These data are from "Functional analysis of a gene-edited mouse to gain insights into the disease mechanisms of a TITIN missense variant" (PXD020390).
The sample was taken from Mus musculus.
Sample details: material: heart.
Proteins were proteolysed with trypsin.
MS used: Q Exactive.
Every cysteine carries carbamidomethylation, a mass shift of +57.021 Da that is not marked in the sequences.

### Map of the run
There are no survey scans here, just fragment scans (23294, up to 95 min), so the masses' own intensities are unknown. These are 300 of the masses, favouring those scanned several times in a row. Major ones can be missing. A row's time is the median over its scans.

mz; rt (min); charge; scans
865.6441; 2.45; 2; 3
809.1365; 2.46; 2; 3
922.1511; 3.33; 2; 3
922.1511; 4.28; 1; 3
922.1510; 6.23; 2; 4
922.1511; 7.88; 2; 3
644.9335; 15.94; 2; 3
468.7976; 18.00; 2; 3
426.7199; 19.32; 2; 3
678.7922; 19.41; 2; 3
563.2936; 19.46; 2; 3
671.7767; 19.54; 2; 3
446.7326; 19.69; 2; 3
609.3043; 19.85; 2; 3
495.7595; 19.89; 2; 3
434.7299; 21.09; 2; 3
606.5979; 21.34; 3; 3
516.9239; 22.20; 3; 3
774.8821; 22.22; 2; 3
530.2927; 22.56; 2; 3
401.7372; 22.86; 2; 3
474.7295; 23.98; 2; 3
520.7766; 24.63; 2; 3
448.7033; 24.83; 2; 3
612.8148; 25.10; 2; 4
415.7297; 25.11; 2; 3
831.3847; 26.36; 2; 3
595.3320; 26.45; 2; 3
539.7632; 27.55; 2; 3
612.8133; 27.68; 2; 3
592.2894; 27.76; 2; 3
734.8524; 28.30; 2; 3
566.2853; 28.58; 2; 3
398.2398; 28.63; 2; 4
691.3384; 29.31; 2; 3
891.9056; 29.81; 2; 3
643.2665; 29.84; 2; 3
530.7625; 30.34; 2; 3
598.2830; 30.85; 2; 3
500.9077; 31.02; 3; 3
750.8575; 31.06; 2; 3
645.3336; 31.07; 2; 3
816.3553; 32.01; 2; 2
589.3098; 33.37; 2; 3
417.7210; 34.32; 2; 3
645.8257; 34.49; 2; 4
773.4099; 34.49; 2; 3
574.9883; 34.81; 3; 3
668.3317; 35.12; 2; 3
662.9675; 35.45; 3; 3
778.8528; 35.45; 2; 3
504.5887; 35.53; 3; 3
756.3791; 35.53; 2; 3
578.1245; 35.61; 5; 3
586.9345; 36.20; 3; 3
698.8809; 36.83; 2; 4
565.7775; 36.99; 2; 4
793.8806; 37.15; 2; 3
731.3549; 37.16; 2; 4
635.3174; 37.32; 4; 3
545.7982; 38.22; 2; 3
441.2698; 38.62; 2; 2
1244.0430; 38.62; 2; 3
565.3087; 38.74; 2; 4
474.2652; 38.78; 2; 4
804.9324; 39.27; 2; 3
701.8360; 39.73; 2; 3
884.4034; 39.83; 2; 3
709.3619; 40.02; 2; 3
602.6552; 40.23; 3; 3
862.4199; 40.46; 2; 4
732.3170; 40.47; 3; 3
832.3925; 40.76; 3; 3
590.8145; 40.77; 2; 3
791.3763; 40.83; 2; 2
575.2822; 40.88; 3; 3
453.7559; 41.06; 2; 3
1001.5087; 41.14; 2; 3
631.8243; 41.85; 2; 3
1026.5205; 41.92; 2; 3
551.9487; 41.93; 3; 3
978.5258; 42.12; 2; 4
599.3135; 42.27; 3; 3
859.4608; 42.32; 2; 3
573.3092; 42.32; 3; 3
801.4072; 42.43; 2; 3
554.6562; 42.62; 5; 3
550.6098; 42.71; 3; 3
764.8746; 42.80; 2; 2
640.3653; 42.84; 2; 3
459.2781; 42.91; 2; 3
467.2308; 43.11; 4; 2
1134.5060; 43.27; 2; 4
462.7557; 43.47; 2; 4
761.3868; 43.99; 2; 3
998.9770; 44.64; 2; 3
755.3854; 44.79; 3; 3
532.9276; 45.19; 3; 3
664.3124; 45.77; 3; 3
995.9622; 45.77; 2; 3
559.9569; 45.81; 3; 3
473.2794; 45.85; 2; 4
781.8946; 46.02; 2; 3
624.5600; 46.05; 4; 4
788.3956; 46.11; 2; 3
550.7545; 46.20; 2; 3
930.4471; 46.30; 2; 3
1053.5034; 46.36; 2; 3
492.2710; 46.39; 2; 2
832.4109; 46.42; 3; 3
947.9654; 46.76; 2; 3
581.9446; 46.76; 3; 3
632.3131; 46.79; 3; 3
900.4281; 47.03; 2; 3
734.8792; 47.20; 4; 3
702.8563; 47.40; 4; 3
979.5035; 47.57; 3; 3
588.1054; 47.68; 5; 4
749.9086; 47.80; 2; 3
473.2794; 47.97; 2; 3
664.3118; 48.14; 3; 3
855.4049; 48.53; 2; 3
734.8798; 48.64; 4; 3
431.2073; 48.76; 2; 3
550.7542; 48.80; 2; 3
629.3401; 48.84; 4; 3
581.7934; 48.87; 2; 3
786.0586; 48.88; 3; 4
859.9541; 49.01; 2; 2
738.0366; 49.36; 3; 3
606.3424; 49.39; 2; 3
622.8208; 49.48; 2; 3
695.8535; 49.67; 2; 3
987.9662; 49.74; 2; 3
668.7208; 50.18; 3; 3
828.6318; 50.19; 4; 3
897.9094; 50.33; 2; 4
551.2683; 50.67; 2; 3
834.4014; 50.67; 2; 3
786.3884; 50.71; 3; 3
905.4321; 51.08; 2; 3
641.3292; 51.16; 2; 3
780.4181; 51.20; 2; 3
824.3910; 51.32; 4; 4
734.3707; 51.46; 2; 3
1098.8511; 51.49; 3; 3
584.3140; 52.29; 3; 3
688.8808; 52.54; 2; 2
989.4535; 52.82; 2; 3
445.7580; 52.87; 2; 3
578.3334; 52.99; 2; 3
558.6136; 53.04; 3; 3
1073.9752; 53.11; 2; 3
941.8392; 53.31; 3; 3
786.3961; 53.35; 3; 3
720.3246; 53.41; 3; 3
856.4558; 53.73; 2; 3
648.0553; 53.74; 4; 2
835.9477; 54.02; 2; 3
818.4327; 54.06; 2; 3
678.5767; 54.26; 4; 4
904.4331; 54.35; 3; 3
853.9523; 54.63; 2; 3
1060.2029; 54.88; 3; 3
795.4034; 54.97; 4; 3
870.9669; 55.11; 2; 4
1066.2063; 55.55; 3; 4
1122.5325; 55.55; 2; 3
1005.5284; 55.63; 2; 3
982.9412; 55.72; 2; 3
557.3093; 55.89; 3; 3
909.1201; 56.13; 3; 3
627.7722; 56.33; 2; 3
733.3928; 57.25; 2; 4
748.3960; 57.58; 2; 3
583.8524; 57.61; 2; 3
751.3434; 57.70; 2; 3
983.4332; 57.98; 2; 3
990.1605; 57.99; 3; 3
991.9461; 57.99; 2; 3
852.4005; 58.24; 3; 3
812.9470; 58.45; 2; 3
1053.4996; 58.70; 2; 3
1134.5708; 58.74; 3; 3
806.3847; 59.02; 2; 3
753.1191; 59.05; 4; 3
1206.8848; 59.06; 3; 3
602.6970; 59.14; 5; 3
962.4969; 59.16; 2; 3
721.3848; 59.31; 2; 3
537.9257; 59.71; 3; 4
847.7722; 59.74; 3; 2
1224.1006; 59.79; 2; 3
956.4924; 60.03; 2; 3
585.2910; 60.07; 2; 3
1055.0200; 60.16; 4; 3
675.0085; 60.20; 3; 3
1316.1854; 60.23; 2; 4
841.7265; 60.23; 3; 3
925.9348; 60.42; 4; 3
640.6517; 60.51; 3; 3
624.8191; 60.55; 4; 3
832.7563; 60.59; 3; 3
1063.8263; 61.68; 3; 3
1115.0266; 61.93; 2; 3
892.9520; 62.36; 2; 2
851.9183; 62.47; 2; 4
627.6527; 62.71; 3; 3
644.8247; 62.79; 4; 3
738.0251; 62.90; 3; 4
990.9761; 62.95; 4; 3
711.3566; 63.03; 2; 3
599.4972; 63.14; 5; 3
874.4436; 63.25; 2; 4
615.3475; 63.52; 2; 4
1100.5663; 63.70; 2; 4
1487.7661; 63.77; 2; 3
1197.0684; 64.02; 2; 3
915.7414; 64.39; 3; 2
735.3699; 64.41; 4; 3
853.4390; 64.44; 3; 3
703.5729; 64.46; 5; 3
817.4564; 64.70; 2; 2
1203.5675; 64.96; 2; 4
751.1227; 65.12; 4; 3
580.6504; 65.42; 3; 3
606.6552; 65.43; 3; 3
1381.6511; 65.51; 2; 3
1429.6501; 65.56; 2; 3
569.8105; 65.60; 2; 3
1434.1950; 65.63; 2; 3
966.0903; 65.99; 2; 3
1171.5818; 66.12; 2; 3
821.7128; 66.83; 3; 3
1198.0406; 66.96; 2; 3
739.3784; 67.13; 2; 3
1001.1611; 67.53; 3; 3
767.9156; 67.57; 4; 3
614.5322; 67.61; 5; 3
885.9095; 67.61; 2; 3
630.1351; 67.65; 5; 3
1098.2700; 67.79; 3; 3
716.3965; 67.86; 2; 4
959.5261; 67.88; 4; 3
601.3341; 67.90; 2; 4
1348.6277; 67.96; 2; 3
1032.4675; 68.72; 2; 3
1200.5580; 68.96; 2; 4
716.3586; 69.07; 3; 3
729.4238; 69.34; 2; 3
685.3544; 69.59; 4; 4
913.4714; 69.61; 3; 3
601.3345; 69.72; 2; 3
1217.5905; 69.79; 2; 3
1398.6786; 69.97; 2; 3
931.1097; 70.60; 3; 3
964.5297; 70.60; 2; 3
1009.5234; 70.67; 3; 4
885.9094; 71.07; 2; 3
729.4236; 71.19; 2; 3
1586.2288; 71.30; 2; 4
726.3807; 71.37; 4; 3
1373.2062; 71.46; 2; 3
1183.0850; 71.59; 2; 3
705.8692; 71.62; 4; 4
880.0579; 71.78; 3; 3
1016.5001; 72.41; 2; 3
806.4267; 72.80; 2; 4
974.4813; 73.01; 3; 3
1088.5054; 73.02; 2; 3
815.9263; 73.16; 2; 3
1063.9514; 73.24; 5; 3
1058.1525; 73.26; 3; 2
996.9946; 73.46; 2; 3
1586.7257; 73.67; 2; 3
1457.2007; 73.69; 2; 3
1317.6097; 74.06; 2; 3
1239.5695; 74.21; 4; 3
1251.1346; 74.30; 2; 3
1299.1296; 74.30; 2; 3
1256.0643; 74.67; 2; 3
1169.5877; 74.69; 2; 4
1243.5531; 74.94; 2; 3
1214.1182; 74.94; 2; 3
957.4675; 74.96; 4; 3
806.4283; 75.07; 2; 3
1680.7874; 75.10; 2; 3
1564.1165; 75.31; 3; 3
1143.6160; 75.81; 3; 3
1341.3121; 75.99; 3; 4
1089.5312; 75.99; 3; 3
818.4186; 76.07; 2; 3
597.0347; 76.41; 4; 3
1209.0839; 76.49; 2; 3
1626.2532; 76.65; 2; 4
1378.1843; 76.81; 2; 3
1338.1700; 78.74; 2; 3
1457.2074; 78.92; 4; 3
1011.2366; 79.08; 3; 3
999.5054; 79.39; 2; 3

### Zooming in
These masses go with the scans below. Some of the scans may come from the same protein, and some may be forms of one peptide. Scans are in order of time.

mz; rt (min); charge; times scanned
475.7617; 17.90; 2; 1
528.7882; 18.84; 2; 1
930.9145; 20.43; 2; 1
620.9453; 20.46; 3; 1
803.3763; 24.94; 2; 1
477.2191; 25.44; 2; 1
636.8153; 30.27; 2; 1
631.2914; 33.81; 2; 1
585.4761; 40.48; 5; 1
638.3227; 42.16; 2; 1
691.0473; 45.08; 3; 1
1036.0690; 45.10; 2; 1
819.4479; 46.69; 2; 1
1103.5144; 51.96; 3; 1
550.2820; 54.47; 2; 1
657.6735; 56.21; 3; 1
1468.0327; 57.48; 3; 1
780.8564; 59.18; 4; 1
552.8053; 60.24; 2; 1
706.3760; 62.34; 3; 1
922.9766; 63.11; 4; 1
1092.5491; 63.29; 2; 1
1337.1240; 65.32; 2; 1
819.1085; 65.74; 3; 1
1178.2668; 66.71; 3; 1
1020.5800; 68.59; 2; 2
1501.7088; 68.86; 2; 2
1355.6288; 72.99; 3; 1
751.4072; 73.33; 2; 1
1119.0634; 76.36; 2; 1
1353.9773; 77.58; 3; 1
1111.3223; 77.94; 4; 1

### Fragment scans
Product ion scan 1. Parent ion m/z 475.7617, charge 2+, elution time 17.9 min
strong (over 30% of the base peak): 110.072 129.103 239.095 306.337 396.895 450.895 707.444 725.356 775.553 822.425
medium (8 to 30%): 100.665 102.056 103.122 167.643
Ions assigned: y6 (725.356) | y7 +P (822.425) | immonium H (110.072)
Sequence: KPHTQSPR
Posterior probability: 90%
Other candidates: n/a

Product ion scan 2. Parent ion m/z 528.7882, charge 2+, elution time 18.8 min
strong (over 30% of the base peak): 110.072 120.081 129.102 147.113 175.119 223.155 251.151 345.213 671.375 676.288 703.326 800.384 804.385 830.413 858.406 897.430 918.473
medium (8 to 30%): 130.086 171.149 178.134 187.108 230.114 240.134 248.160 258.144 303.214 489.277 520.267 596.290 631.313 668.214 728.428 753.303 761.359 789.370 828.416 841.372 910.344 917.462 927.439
Ions assigned: y1 +K (147.113) | y2 +T (248.160) | y3 +P (345.213) | y7 (671.375) | y1-18 (129.102) | y1-17 (130.086) | b2-17 (240.134) | p-17^2 (520.267)
Sequence: KQEPSAAPTK
Posterior probability: 90%
Other candidates: n/a

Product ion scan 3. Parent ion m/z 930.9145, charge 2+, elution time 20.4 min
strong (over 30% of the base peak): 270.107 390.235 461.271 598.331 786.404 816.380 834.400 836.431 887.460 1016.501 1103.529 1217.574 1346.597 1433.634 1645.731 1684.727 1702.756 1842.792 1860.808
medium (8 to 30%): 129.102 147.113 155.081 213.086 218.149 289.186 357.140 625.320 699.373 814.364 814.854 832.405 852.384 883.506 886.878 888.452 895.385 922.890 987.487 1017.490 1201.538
Ions assigned: y1 +K (147.113) | y2 +A (218.149) | y3 +A (289.186) | y4 +T (390.235) | y5 +A (461.271) | y6 +H (598.331) | y7 +T (699.373) | y8 +S (786.404) | y9 +T (887.460) | y10 +E (1016.501) | y11 +S (1103.529) | y12 +N (1217.574) | y13 +E (1346.597) | y14 +S (1433.634) | y16 +PD (1645.731) | y17 +G (1702.756) | y18^2 +S (895.385) | y1-18 (129.102) | y16-18^2 (814.364) | y16-17^2 (814.854) | y17-18 (1684.727) | y18-17^2 (886.878) | p (1860.808) | internal-GP (155.081) | internal-PD (213.086) | internal-GPD (270.107) | internal-SGPD (357.140)
Sequence: ASGPDSENSETSTHATAAK
Posterior probability: 99%
Other candidates: n/a

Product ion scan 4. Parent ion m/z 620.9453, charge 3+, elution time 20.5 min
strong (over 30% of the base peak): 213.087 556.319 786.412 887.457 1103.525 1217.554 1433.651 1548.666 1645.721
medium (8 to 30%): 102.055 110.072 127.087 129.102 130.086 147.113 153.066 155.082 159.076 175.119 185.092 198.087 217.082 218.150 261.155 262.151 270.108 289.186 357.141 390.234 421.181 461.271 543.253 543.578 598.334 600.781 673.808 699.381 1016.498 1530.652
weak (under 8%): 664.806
Same neutral mass as scan 3, at another charge and at about the same time. The peaks in common include that scan's y6, y7, y8, y9, y10, y11, y14 and y16.
Ions assigned: y1 +K (147.113) | y2 +A (218.150) | y3 +A (289.186) | y4 +T (390.234) | y5 +A (461.271) | y6 +H (598.334) | y7 +T (699.381) | y8 +S (786.412) | y9 +T (887.457) | y10 +E (1016.498) | y11 +S (1103.525) | y13^2 +EN (673.808) | y14 +S (1433.651) | y15 +D (1548.666) | y16 +P (1645.721) | b2 +AS (159.076) | y1-18 (129.102) | y1-17 (130.086) | y12-17^2 (600.781) | y13-18^2 (664.806) | y15-18 (1530.652) | b3-18 (198.087) | internal-GP-28 (127.087) | internal-GP (155.082) | internal-PD-28 (185.092) | internal-PD (213.087) | internal-SE (217.082) | internal-GPD (270.108) | internal-SGPD (357.141) | immonium E (102.055) | immonium H (110.072)
Sequence: ASGPDSENSETSTHATAAK
Posterior probability: 99%
Other candidates: n/a

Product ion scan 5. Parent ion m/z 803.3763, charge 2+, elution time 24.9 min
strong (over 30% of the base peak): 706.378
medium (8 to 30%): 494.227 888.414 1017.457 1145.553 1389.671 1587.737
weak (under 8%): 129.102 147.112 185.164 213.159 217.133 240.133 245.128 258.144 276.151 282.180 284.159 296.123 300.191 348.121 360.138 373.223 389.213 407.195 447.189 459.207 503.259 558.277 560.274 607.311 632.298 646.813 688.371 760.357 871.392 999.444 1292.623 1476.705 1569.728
Ions assigned: y4 (503.259) | y5 +E (632.298) | y6 +Q (760.357) | y7 +Q (888.414) | y8 +E (1017.457) | y9 +K (1145.553) | y10 +F (1292.623) | y10^2 (646.813) | y11 +P (1389.671) | y12 +S (1476.705) | y7-17 (871.392) | y8-18 (999.444) | b3-18 (296.123) | internal-PFK (373.223)
Sequence: ESPFKEQQEEQAR
Posterior probability: 99%
Other candidates: n/a

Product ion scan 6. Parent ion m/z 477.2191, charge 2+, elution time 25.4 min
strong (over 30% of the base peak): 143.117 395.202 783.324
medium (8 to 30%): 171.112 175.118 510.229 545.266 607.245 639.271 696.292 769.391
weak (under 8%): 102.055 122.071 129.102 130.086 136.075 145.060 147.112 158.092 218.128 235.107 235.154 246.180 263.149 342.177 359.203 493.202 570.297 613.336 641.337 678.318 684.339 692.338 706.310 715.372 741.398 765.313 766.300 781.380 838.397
Ions assigned: y1 +R (175.118) | y3 +GY (395.202) | y4 +D (510.229) | y5 +E (639.271) | y6 +G (696.292) | y7 +S (783.324) | b2 +GI (171.112) | y1-17 (158.092) | y4-17 (493.202) | y7-18 (765.313) | y7-17 (766.300) | a2 (143.117) | internal-SG (145.060) | immonium E (102.055) | immonium Y (136.075)
Sequence: GISGEDGYR
Posterior probability: 99%
Other candidates: n/a

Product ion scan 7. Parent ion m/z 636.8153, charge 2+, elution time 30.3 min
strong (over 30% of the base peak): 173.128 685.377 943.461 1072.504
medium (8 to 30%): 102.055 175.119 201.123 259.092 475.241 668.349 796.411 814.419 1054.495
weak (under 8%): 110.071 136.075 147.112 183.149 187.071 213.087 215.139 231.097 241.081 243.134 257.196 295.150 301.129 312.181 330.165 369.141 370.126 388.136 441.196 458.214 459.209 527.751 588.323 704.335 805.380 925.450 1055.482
Ions assigned: y1 +R (175.119) | y3 +YH (475.241) | y4 +I (588.323) | y5 +P (685.377) | y6 +E (814.419) | y7 +E (943.461) | y8 +E (1072.504) | b2 +SL (201.123) | b3 +E (330.165) | b4 +E (459.209) | y2-17 (295.150) | y3-17 (458.214) | y5-17 (668.349) | y6-18 (796.411) | y7-18 (925.450) | y8-18 (1054.495) | y8-17 (1055.482) | y8-18^2 (527.751) | b4-18 (441.196) | a2 (173.128) | internal-LE-28 (215.139) | internal-EE-28 (231.097) | internal-EE-18 (241.081) | internal-LE (243.134) | internal-EE (259.092) | internal-YH (301.129) | internal-EEE-18 (370.126) | internal-EEE (388.136) | immonium E (102.055) | immonium H (110.071) | immonium Y (136.075)
Sequence: SLEEEPIYHR
Posterior probability: 99%
Other candidates: n/a

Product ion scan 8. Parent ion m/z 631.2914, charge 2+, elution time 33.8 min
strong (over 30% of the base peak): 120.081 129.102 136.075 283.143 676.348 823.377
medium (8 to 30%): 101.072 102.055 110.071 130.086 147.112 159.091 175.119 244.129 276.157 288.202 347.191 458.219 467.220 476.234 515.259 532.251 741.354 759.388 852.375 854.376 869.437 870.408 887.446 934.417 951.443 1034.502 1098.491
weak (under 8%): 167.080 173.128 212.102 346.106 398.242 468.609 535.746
Ions assigned: y1 +K (147.112) | y2 +E (276.157) | y3 +A (347.191) | y4 +E (476.234) | y6 +SL (676.348) | y7 +M(ox) (823.377) | y8 +Q (951.443) | y1-18 (129.102) | y1-17 (130.086) | y4-18 (458.219) | y7-64 (759.388) | y8-64 (887.446) | y8-17 (934.417) | y8-18^2 (467.220) | a2 (283.143) | immonium Q (101.072) | immonium E (102.055) | immonium F (120.081) | immonium Y (136.075)
Sequence: YFQM(ox)SLEAEK
Posterior probability: 99%
Other candidates: n/a

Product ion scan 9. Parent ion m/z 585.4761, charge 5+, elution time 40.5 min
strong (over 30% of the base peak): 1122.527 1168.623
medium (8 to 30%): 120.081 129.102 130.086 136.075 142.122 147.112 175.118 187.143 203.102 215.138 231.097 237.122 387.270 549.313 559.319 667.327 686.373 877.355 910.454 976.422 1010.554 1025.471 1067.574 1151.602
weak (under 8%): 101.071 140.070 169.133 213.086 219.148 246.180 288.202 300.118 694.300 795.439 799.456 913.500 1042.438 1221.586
Ions assigned: -
Sequence: no reliable match
Some peaks fit a peptide that may have been co-isolated: TGPNLHGLFGR/2 at m/z 584.81, with y1 (175.118) | y5 (549.313) | y6 (686.373) | y7 (799.456) | y8 (913.500) | y9 (1010.554) | y10 (1067.574)

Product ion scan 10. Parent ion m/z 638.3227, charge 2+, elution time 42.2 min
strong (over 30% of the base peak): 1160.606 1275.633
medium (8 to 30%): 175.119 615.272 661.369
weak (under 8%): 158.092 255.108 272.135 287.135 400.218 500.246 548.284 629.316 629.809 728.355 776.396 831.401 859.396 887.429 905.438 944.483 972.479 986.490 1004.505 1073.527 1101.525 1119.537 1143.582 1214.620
Ions assigned: y1 +R (175.119) | y4 +MLE (548.284) | y5 +L (661.369) | y6 +D (776.396) | y7 +E (905.438) | y8 +V (1004.505) | y9 +R (1160.606) | b2 +DR (272.135) | b4 +VE (500.246) | b5 +D (615.272) | b6 +L (728.355) | b7 +M (859.396) | b8 +L (972.479) | b9 +E (1101.525) | y1-17 (158.092) | y2-17 (287.135) | y3-17 (400.218) | y7-18 (887.429) | y8-18 (986.490) | y9-17 (1143.582) | b2-17 (255.108) | a7 (831.401) | a8 (944.483) | a9 (1073.527) | p-18^2 (629.316) | p-17^2 (629.809) | p (1275.633)
Sequence: DRVEDLMLER
Posterior probability: 99%
Other candidates: n/a

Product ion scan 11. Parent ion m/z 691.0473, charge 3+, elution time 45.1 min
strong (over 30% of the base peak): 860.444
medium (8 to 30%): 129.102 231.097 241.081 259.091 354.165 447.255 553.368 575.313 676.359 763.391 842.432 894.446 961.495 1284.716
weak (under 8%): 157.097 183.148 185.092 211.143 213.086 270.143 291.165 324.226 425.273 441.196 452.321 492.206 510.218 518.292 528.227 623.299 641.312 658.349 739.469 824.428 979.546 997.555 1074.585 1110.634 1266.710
Ions assigned: y3 +GSK (291.165) | y5 +GV (447.255) | y6 +A (518.292) | y7 +G (575.313) | y8 +T (676.359) | y9 +S (763.391) | y10 +P (860.444) | y11 +T (961.495) | y12 +L (1074.585) | y14 +PI (1284.716) | b2 +EE (259.091) | b9 (997.555) | b10 +L (1110.634) | y1-18 (129.102) | y8-18 (658.349) | y10-18 (842.432) | y14-18 (1266.710) | b2-18 (241.081) | b3-18 (354.165) | b4-18 (441.196) | b5-18 (528.227) | b6-18 (641.312) | b9-18 (979.546) | a2 (231.097) | internal-GV (157.097) | internal-PI-28 (183.148) | internal-PS (185.092) | internal-PI (211.143) | internal-PIL (324.226) | internal-PILT (425.273) | internal-LKPI (452.321)
Sequence: EELSSLKPILTPSTGAGVGSK
Posterior probability: 99%
Other candidates: n/a

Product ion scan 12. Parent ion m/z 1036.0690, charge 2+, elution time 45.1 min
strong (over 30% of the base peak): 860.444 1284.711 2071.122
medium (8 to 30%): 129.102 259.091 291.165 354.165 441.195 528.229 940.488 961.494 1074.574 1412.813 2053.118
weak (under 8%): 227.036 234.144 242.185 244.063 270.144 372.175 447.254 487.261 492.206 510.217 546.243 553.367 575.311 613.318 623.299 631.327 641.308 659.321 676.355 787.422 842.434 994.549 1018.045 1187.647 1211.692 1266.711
The same neutral mass as scan 11, at another charge and at about the same time. Recurring here: scan 11's y3, y5, y7, y8, y10, y11, y12 and y14.
Ions assigned: y2 +SK (234.144) | y3 +G (291.165) | y5 +GV (447.254) | y7 +GA (575.311) | y8 +T (676.355) | y10 +PS (860.444) | y11 +T (961.494) | y12 +L (1074.574) | y13 +I (1187.647) | y14 +P (1284.711) | y15 +K (1412.813) | b2 +EE (259.091) | b3 +L (372.175) | b5 +SS (546.243) | b6 +L (659.321) | b7 +K (787.422) | b11 (1211.692) | y1-18 (129.102) | y10-18 (842.434) | y14-18 (1266.711) | b3-18 (354.165) | b4-18 (441.195) | b5-18 (528.229) | b6-18 (641.308) | a6 (631.327) | p (2071.122) | internal-LK (242.185)
Sequence: EELSSLKPILTPSTGAGVGSK
Posterior probability: 99%
Other candidates: n/a

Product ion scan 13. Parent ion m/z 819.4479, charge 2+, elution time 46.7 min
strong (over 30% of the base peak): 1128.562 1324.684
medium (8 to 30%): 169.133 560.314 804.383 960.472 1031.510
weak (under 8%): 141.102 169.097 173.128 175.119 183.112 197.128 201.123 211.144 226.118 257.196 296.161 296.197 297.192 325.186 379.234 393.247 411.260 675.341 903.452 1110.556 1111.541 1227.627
Ions assigned: y1 +R (175.119) | y5 (560.314) | y6 +D (675.341) | y7 +E (804.383) | y8 +V (903.452) | y9 +G (960.472) | y10 +A (1031.510) | y11 +P (1128.562) | y12 +V (1227.627) | y13 +P (1324.684) | b2 +VT (201.123) | b4 +IP (411.260) | y11-18 (1110.556) | y11-17 (1111.541) | b2-18 (183.112) | b3-18 (296.197) | b4-18 (393.247) | a2 (173.128) | internal-PA-28 (141.102) | internal-PA (169.097) | internal-PV-28 (169.133) | internal-PV (197.128) | internal-IP (211.144) | internal-PAG (226.118) | internal-VPAG (325.186)
Sequence: VTIPVPAGVEDGQTVR
Posterior probability: 99%
Other candidates: n/a

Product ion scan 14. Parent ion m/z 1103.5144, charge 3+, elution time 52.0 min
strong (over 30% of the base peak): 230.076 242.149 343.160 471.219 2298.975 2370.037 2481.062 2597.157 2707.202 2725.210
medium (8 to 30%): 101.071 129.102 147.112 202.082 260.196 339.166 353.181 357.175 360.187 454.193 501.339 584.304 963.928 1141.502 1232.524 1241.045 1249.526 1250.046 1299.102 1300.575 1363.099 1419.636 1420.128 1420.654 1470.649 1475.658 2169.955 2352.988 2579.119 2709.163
Ions assigned: -
Sequence: no peptide assigned

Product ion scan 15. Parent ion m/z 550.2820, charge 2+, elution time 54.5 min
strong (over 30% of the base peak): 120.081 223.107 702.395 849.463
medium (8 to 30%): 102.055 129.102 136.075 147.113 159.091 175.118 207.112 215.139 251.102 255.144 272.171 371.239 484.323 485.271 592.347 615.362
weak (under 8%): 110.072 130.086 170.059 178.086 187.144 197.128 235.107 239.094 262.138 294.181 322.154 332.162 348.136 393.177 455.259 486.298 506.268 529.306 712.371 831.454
Ions assigned: y1 +R (175.118) | y2 +P (272.171) | y3 +V (371.239) | y4 +L (484.323) | y5 +M (615.362) | y6 +S (702.395) | y7 +F (849.463) | b2 +SY (251.102) | y2-17 (255.144) | y7-18 (831.454) | a2 (223.107) | internal-VP (197.128) | internal-FS-28 (207.112) | internal-FS (235.107) | internal-SML (332.162) | immonium F (120.081) | immonium Y (136.075)
Sequence: SYFSMLVPR
Posterior probability: 99%
Other candidates: n/a

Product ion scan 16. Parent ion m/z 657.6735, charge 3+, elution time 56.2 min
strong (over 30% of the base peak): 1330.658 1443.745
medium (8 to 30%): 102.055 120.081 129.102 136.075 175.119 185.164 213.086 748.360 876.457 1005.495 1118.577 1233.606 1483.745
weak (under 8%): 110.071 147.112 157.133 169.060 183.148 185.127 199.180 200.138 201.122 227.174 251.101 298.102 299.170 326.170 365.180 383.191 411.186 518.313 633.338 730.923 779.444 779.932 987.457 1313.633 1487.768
Ions assigned: y1 +R (175.119) | y4 +MIV (518.313) | y5 +D (633.338) | y6 +D (748.360) | y7 +K (876.457) | y8 +E (1005.495) | y9 +L (1118.577) | y10 +D (1233.606) | y11 +P (1330.658) | y12 +L (1443.745) | y11-17 (1313.633) | b2-18 (169.060) | b3-18 (298.102) | b4-18 (411.186) | a1 (102.055) | internal-PD (213.086) | internal-LPD (326.170)
Sequence: EGELVLPDLEKDDMIVR
Posterior probability: 99%
Other candidates: n/a

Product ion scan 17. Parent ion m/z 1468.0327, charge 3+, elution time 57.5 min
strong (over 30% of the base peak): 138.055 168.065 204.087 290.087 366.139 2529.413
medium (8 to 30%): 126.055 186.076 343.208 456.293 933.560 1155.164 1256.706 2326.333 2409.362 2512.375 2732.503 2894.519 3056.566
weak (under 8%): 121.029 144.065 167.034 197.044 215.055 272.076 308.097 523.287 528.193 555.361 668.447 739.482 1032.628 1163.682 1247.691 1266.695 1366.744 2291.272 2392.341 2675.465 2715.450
Ions assigned: y3 +PAR (343.208) | y4 +L (456.293) | y5 +V (555.361) | y6 +L (668.447) | y7 +A (739.482) | y9 +GH (933.560) | y10 +V (1032.628) | b5-17 (523.287) | ox HexNAc fragment (138.055) | ox HexNAc fragment (144.065) | ox HexNAc-2H2O (168.065) | ox HexNAc-H2O (186.076) | ox HexNAc (204.087) | ox NeuGc-H2O (290.087) | ox NeuGc (308.097) | ox HexHexNAc (366.139) | ox Hex2HexNAc (528.193) | Y0^2 (1163.682) | Y2^2 (1366.744) | Y0 (2326.333) | Y1 (2529.413) | Y1+Fuc (2675.465) | Y2 (2732.503)
Sequence: QLINALQIN(HexNAc4Hex5Fuc1NeuGc1)NTAVGHALVLPAR
Posterior probability: 90%
Other candidates: n/a

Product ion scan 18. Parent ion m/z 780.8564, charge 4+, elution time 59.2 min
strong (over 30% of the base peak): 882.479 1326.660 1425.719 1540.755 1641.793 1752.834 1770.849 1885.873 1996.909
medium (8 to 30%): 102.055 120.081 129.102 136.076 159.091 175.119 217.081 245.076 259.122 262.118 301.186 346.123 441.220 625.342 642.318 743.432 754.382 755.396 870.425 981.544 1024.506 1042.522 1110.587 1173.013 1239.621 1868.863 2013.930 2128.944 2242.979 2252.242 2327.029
Ions assigned: y1 +R (175.119) | y3 +HE (441.220) | y5 +AL (625.342) | y6 +E (754.382) | y7 +K (882.479) | y8 +V (981.544) | y9 +E (1110.587) | y10 +E (1239.621) | y11 +S (1326.660) | y12 +V (1425.719) | y13 +D (1540.755) | y14 +T (1641.793) | y15 +E (1770.849) | y16 +D (1885.873) | y20^2 (1173.013) | y15-18 (1752.834) | y16-17 (1868.863) | y17-18 (1996.909) | y20-18 (2327.029) | internal-TD (217.081) | internal-DE (245.076) | internal-NF (262.118) | internal-DET (346.123) | immonium E (102.055) | immonium F (120.081) | immonium W (159.091)
Sequence: GTGINFWTNDEDETDVSEEVKEALHER
Posterior probability: 99%
Other candidates: n/a

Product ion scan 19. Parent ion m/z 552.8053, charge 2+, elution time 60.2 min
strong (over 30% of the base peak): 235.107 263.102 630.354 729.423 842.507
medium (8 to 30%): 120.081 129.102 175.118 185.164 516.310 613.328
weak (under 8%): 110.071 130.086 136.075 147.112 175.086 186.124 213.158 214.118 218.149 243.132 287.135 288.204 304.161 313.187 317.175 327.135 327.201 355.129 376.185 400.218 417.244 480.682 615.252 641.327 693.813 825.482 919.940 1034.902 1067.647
Ions assigned: y1 +R (175.118) | y2 +E (304.161) | y3 +L (417.244) | y4 +V (516.310) | y5 +N (630.354) | y6 +V (729.423) | y7 +L (842.507) | b2 +DF (263.102) | b3 +L (376.185) | y2-17 (287.135) | y3-17 (400.218) | y5-17 (613.328) | y7-17 (825.482) | a2 (235.107) | internal-LV-28 (185.164) | internal-VN-28 (186.124) | internal-LV (213.158) | internal-VN (214.118) | internal-LE (243.132) | internal-VNV (313.187) | internal-LVN (327.201) | immonium F (120.081)
Sequence: DFLVNVLER
Posterior probability: 99%
Other candidates: n/a

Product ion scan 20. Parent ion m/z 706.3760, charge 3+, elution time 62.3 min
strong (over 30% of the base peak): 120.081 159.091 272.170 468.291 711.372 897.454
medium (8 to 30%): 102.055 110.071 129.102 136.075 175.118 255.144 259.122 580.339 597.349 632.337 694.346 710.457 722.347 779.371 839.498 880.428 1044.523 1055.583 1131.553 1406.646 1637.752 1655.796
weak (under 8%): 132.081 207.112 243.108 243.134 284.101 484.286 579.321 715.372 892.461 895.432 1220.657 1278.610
Ions assigned: -
Sequence: unknown

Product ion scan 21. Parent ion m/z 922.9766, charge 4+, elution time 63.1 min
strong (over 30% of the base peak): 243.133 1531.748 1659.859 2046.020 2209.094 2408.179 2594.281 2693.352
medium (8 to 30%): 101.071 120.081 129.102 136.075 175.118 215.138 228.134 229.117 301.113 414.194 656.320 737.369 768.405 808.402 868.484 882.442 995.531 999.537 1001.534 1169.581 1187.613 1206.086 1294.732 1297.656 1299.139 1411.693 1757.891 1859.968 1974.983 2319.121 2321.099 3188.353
Ions assigned: y1 +R (175.118) | y6 (768.405) | y7 +N (882.442) | y8 +L (995.531) | y12 (1531.748) | y13 +K (1659.859) | y15 +TV (1859.968) | y16 +D (1974.983) | y17 +A (2046.020) | y18 +Y (2209.094) | y20 +AQ (2408.179) | y22 +SV (2594.281) | y22^2 (1297.656) | y23 +V (2693.352) | b2 +LE (243.133) | b6 (656.320) | b8 +LV (868.484) | b31^2 (1757.891) | y19-18 (2319.121) | a2 (215.138) | internal-VQ (228.134) | internal-DL (229.117) | internal-GQD (301.113) | internal-IGQD (414.194) | immonium Q (101.071) | immonium F (120.081) | immonium Y (136.075)
Sequence: LEIGQDLVQVSVAQYADTVKPEFYLNSYTNKR
Posterior probability: 99%
Other candidates: n/a

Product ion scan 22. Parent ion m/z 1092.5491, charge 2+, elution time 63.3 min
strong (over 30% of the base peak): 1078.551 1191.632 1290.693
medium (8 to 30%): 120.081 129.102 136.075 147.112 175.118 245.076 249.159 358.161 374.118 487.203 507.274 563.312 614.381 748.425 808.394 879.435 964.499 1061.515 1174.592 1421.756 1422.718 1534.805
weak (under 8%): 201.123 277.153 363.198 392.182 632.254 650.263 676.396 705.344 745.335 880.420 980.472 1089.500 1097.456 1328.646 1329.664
Ions assigned: y1 +R (175.118) | y3 +TS (363.198) | y5 +SL (563.312) | y6 +I (676.396) | y9 +SNS (964.499) | y10 +N (1078.551) | y11 +L (1191.632) | y12 +V (1290.693) | y13 +M (1421.756) | y14 +L (1534.805) | b2 +YL (277.153) | b3 +D (392.182) | b5 +EE (650.263) | y10-17 (1061.515) | y11-17 (1174.592) | b5-18 (632.254) | b6-18 (745.335) | a2 (249.159) | internal-SI (201.123) | internal-DE (245.076) | internal-LDE (358.161) | internal-DEE (374.118) | internal-LDEE (487.203) | immonium Y (136.075)
Sequence: YLDEELMVLNSNSISLTSR
Posterior probability: 99%
Other candidates: n/a

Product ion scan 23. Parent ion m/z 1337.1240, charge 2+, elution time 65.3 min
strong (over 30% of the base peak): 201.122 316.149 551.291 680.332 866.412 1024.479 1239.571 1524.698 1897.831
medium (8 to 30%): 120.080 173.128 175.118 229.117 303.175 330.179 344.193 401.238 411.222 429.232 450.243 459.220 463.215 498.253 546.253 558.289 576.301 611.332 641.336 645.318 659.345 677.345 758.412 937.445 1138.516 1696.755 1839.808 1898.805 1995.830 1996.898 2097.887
Ions assigned: y1 +R (175.118) | y2 +Q (303.175) | y3 +F (450.243) | y4 +T (551.291) | y5 +E (680.332) | y6 +W (866.412) | y7 +A (937.445) | y8 +S (1024.479) | y9 +N (1138.516) | y10 +T (1239.571) | y13 +GEV (1524.698) | y15 +GD (1696.755) | y18 +GGS (1897.831) | y19 +V (1996.898) | b2 +SL (201.122) | b3 +D (316.149) | b4 +I (429.232) | b5 +F (576.301) | b6 +T (677.345) | b4-18 (411.222) | b5-18 (558.289) | b7-18 (758.412) | a2 (173.128) | a4 (401.238) | internal-LD (229.117) | immonium F (120.080)
Sequence: SLDIFTVGGSGDGEVTNSAWETFQR
Posterior probability: 99%
Other candidates: n/a

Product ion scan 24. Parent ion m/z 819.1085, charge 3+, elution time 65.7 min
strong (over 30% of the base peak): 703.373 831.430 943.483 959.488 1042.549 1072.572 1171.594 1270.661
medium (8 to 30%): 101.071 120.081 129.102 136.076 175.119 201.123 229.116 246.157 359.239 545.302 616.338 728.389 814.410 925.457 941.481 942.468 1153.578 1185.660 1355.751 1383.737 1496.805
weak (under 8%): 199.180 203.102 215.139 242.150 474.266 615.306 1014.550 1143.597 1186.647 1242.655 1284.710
Ions assigned: y1 +R (175.119) | y2 +A (246.157) | y3 +I (359.239) | y4 +D (474.266) | y5 +A (545.302) | y6 +A (616.338) | y7 +S (703.373) | y8 +Q (831.430) | y9 +Q (959.488) | y10 +L (1072.572) | y11 +I (1185.660) | y12 +V (1284.710) | b5 (615.306) | b6 +L (728.389) | b8 +SQ (943.483) | b9 +V (1042.549) | b10 +E (1171.594) | b11 +V (1270.661) | b12 +I (1383.737) | y8-17 (814.410) | y9-18 (941.481) | y9-17 (942.468) | b10-18 (1153.578) | a9 (1014.550) | a10 (1143.597) | a12 (1355.751) | internal-LS (201.123) | internal-TL (215.139) | internal-VE (229.116) | internal-LQ (242.150) | immonium Q (101.071)
Sequence: ERVETLSQVEVILQQSAADIAR
Posterior probability: 99%
Other candidates: n/a

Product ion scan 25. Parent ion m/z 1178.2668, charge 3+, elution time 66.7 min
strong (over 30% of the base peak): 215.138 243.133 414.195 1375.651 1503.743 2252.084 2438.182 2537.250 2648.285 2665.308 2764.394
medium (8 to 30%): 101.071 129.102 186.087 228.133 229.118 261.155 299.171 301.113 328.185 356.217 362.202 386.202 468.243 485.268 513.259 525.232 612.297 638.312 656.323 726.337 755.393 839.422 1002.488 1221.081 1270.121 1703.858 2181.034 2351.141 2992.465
Relative to scan 21, this peptide measures about 156.10 Da lighter. The peaks in common include scan 21's b2 and b6. Moved by the same mass: that scan's y6 to 612.297 (y5 here), y7 to 726.337 (y6 here), y8 to 839.422 (y7 here), y12 to 1375.651 (y11 here), y13 to 1503.743 (y12 here).
Ions assigned: y2 +NK (261.155) | y3 +T (362.202) | y5 +SY (612.297) | y6 +N (726.337) | y7 +L (839.422) | y8 +Y (1002.488) | y11 +PEF (1375.651) | y12 +K (1503.743) | y14 +TV (1703.858) | y18 (2181.034) | y19 +A (2252.084) | y20 +V (2351.141) | y21 +S (2438.182) | y22 +V (2537.250) | y23 +Q (2665.308) | y24 +V (2764.394) | y26 +DL (2992.465) | b2 +LE (243.133) | b3 +I (356.217) | b6 +GQD (656.323) | y1-18 (129.102) | y23-17 (2648.285) | b6-18 (638.312) | a2 (215.138) | internal-GQ (186.087) | internal-VQ (228.133) | internal-DL (229.118) | internal-IGQ (299.171) | internal-GQD (301.113) | internal-DLV (328.185) | internal-SVAQ (386.202) | internal-IGQD (414.195) | immonium Q (101.071)
Sequence: LEIGQDLVQVSVAQYADTVKPEFYLNSYTNK
Posterior probability: 99%
Other candidates: n/a

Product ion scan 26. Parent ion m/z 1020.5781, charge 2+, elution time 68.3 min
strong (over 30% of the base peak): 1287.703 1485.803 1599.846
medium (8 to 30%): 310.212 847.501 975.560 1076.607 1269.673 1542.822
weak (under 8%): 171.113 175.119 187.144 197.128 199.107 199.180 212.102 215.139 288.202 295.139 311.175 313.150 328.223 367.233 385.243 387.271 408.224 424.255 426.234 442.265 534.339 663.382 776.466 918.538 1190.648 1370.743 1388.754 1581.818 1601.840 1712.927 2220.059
Ions assigned: y1 +R (175.119) | y2 +L (288.202) | y3 +V (387.271) | y4 +F (534.339) | y5 +E (663.382) | y6 +L (776.466) | y7 +A (847.501) | y8 +A (918.538) | y9 +G (975.560) | y10 +T (1076.607) | y11 +N (1190.648) | y12 +P (1287.703) | y13 +T (1388.754) | y14 +P (1485.803) | y15 +G (1542.822) | y16 +G (1599.846) | y17 +L (1712.927) | b2 +LT (215.139) | b3 +L (328.223) | y13-18 (1370.743) | b2-18 (197.128) | b3-18 (310.212) | a2 (187.144) | internal-LG (171.113) | internal-PT (199.107) | internal-PN (212.102) | internal-TPN-18 (295.139) | internal-TPN (313.150) | internal-TLLG (385.243)
Sequence: LTLLGGPTPNTGAALEFVLR
Posterior probability: 99%
Other candidates: n/a

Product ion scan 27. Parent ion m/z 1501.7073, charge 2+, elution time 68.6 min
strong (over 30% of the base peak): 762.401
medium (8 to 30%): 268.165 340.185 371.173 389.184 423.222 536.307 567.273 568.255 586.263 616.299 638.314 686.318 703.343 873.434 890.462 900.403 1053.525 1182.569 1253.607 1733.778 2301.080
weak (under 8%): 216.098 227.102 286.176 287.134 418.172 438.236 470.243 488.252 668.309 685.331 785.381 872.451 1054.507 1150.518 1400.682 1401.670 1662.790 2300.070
Ions assigned: y3 +FEK (423.222) | y4 +L (536.307) | y6 +PE (762.401) | y7 +Q (890.462) | y8 +Y (1053.525) | y9 +E (1182.569) | y10 +A (1253.607) | y11 +F (1400.682) | y20 (2300.070) | b3 +VSV (286.176) | b5 +MA (488.252) | b7 +NT (703.343) | y7-18 (872.451) | y7-17 (873.434) | b3-18 (268.165) | b5-18 (470.243) | b7-18 (685.331) | b7-17 (686.318) | internal-NT (216.098) | internal-PE (227.102) | internal-ANT (287.134) | internal-PEL (340.185) | internal-YQP (389.184) | internal-MANT (418.172) | internal-PSGPV (438.236) | internal-PSGPVE (567.273) | internal-PELFE (616.299) | y20 iso1 (2301.080)
Sequence: VSVMANTPSGPVEAFDFAEYQPELFEK
Posterior probability: 99%
Other candidates: n/a

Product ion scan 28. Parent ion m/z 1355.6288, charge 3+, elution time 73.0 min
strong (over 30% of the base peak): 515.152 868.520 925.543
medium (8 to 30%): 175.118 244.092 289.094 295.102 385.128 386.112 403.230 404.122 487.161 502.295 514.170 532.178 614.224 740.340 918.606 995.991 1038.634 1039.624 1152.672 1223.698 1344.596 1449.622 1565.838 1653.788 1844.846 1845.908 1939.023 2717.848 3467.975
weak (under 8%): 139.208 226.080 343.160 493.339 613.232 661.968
Ions assigned: y1 +R (175.118) | y3 +VE (403.230) | y4 +V (502.295) | y8 (868.520) | y9 +G (925.543) | y10 +L (1038.634) | y11 +N (1152.672) | y12 +A (1223.698) | b2 +QC (289.094) | b4 +NE (532.178) | b3-18 (385.128) | b3-17 (386.112) | b4-18 (514.170) | b4-17 (515.152) | b5-18 (613.232) | b5-17 (614.224) | internal-NE-18 (226.080) | internal-NE (244.092) | internal-NEV (343.160) | internal-CNE (404.122)
Sequence: QCNEVESGYYFTTLDHYIYEAEEANLGPGVIVVER
Posterior probability: 90%
Other candidates: n/a

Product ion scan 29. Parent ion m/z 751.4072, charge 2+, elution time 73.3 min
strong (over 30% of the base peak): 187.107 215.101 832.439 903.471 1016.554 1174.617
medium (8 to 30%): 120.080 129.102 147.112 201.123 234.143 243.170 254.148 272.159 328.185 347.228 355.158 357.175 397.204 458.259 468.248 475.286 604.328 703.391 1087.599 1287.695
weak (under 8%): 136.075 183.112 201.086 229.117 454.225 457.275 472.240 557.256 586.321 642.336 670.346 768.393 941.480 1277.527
Ions assigned: y1 +K (147.112) | y2 +S (234.143) | y3 +L (347.228) | y4 +Q (475.286) | y5 +E (604.328) | y6 +V (703.391) | y7 +E (832.439) | y8 +A (903.471) | y9 +L (1016.554) | y10 +A (1087.599) | y11 +S (1174.617) | y12 +L (1287.695) | b2 +DV (215.101) | b3 +L (328.185) | y1-18 (129.102) | y4-18 (457.275) | y4-17 (458.259) | y5-18 (586.321) | b4-18 (397.204) | b5-18 (468.248) | a2 (187.107) | internal-LS-18 (183.112) | internal-AE (201.086) | internal-LS (201.123) | internal-EV (229.117) | internal-LSA-18 (254.148) | internal-LSA (272.159) | internal-VEQ (357.175)
Sequence: DVLSALAEVEQLSK
Posterior probability: 99%
Other candidates: n/a

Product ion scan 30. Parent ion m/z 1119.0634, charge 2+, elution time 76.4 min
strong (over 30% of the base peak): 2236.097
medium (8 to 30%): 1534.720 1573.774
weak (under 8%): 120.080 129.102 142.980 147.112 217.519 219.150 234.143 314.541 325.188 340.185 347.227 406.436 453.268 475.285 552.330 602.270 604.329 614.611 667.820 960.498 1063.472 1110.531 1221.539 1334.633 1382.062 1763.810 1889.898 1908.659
Against scan 29, the neutral mass is about 735.31 Da heavier. Recurring here: scan 29's y1, y2, y3, y4 and y5.
Ions assigned: y1 +K (147.112) | y2 +S (234.143) | y3 +L (347.227) | y4 +Q (475.285) | y5 +E (604.329) | y17^2 (960.498) | b9 (1063.472) | b11 +SA (1221.539) | b12 +L (1334.633) | b12^2 (667.820) | b14 +AE (1534.720) | y1-18 (129.102) | b11-18^2 (602.270) | p-17^2 (1110.531) | immonium F (120.080)
Sequence: AMDFDRDVLSALAEVEQLSK
Posterior probability: 99%
Other candidates: n/a

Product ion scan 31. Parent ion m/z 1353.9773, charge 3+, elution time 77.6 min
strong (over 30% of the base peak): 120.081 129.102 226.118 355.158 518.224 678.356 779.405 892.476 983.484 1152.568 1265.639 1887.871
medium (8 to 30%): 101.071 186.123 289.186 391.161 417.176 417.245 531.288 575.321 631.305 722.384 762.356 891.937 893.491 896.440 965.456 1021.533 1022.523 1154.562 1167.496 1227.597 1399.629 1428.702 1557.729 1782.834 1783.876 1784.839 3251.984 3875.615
Ions assigned: y3 +AAK (289.186) | y4 +Q (417.245) | y5 +N (531.288) | y6 +F (678.356) | y7 +T (779.405) | y8 +L (892.476) | y9 +E (1021.533) | y10 +M (1152.568) | y11 +I (1265.639) | y12 +Y (1428.702) | y15^2 +PQE (891.937) | b5 (575.321) | b6 +F (722.384) | b8 +SS (896.440) | b9 +S (983.484) | b11 +PF (1227.597) | b13 +GD (1399.629) | b17 (1887.871) | y1-18 (129.102) | b3-18^2 (186.123) | b9-18 (965.456) | internal-QP (226.118) | internal-PQE (355.158) | internal-DFQ (391.161) | internal-PFGD (417.176) | internal-PQEY (518.224) | internal-PQEYI (631.305) | immonium Q (101.071) | immonium F (120.081)
Sequence: KIFGEFSSSPFGDFQNVFDQPQEYIMELTFNQAAK
Posterior probability: 99%
Other candidates: n/a

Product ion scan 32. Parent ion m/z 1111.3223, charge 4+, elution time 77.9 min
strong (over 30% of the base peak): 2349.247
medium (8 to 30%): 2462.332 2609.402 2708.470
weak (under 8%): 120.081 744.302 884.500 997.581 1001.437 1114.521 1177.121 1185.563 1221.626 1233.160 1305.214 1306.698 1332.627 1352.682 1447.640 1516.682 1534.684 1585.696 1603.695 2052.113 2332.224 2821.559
Ions assigned: y8 (884.500) | y9 +L (997.581) | y18 (2052.113) | y21 +PAE (2349.247) | y22 +I (2462.332) | y23 +F (2609.402) | y23^2 (1305.214) | y24 +V (2708.470) | y25 +L (2821.559) | b7 (744.302) | b9 +KE (1001.437) | b10 +I (1114.521) | b11 +A (1185.563) | b12 +F (1332.627) | b14 +DS (1534.684) | y21-17 (2332.224) | b14-18 (1516.682) | b15-18 (1603.695) | immonium F (120.081)
Sequence: AADEDELKEIAFDSSLVFIPAEFRPAPLQNMLPSLMAPLR
Posterior probability: 90%
Other candidates: n/a

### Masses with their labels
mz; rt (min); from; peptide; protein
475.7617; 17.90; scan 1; KPHTQSPR; Pbxip1
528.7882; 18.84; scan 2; KQEPSAAPTK; Ppp1r12b
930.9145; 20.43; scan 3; ASGPDSENSETSTHATAAK; Ppp1r12b
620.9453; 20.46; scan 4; ASGPDSENSETSTHATAAK; Ppp1r12b
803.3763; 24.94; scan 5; ESPFKEQQEEQAR; Lamb1
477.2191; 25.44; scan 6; GISGEDGYR; Col6a3
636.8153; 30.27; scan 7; SLEEEPIYHR; Ppp1r12b
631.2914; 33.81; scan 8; YFQM(ox)SLEAEK; Lamb1
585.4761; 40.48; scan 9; no label; -
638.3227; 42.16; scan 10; DRVEDLMLER; Lamb1
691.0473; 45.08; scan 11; EELSSLKPILTPSTGAGVGSK; Col6a3
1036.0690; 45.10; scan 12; EELSSLKPILTPSTGAGVGSK; Col6a3
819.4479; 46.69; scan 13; VTIPVPAGVEDGQTVR; Dnaja3
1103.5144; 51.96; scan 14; no label; -
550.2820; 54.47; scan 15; SYFSMLVPR; Ppp1r12b
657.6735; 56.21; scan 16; EGELVLPDLEKDDMIVR; Lmo7
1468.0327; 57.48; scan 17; QLINALQIN(HexNAc4Hex5Fuc1NeuGc1)NTAVGHALVLPAR; Col6a3
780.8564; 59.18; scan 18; GTGINFWTNDEDETDVSEEVKEALHER; Ppp1r12b
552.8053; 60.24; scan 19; DFLVNVLER; Col6a3
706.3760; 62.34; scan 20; no label; -
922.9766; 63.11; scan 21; LEIGQDLVQVSVAQYADTVKPEFYLNSYTNKR; Col6a3
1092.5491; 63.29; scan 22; YLDEELMVLNSNSISLTSR; Lmo7
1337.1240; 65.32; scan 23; SLDIFTVGGSGDGEVTNSAWETFQR; Lamb1
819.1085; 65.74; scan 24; ERVETLSQVEVILQQSAADIAR; Lamb1
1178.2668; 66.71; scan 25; LEIGQDLVQVSVAQYADTVKPEFYLNSYTNK; Col6a3
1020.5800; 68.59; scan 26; LTLLGGPTPNTGAALEFVLR; Col6a3
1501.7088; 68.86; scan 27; VSVMANTPSGPVEAFDFAEYQPELFEK; Col6a3
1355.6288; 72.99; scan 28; QCNEVESGYYFTTLDHYIYEAEEANLGPGVIVVER; Lamb1
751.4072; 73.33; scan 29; DVLSALAEVEQLSK; Lamb1
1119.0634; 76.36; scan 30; AMDFDRDVLSALAEVEQLSK; Lamb1
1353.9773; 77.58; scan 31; KIFGEFSSSPFGDFQNVFDQPQEYIMELTFNQAAK; Dnaja3
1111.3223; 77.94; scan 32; AADEDELKEIAFDSSLVFIPAEFRPAPLQNMLPSLMAPLR; Col6a3

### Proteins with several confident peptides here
- Scans 2, 3, 4, 7, 15 and 18: 5 peptides of Protein phosphatase 1 regulatory subunit 12B (Ppp1r12b, Q8BG95). These scans cover residues 491-499, 689-698, 705-714, 749-767 and 801-827 of its 976 residues.
- Scans 5, 8, 10, 23, 24, 28, 29 and 30: 8 peptides of Laminin subunit beta-1 (Lamb1, P02469). These scans cover residues 539-573, 712-736, 1324-1333, 1354-1376, 1444-1463 and 1549-1570 of its 1786 residues.
- Scans 6, 11, 12, 17, 19, 21, 25, 26, 27 and 32: 9 peptides of Collagen alpha-3(VI) chain (Col6a3, E9PWQ3). These scans cover residues 262-270, 474-505, 585-624, 1095-1114, 1208-1228, 1884-1910, 2050-2058 and 2547-2568 of its 3284 residues.
- Scans 13 and 31: 2 peptides of DnaJ homolog subfamily A member 3, mitochondrial (Dnaja3, Q99M87). These scans cover residues 188-222 and 304-319 of its 480 residues.
- Scans 16 and 22: 2 peptides of LIM domain only 7 (Lmo7, A0AAQ4VMW3). These scans cover residues 504-520 and 1282-1300 of its 1713 residues.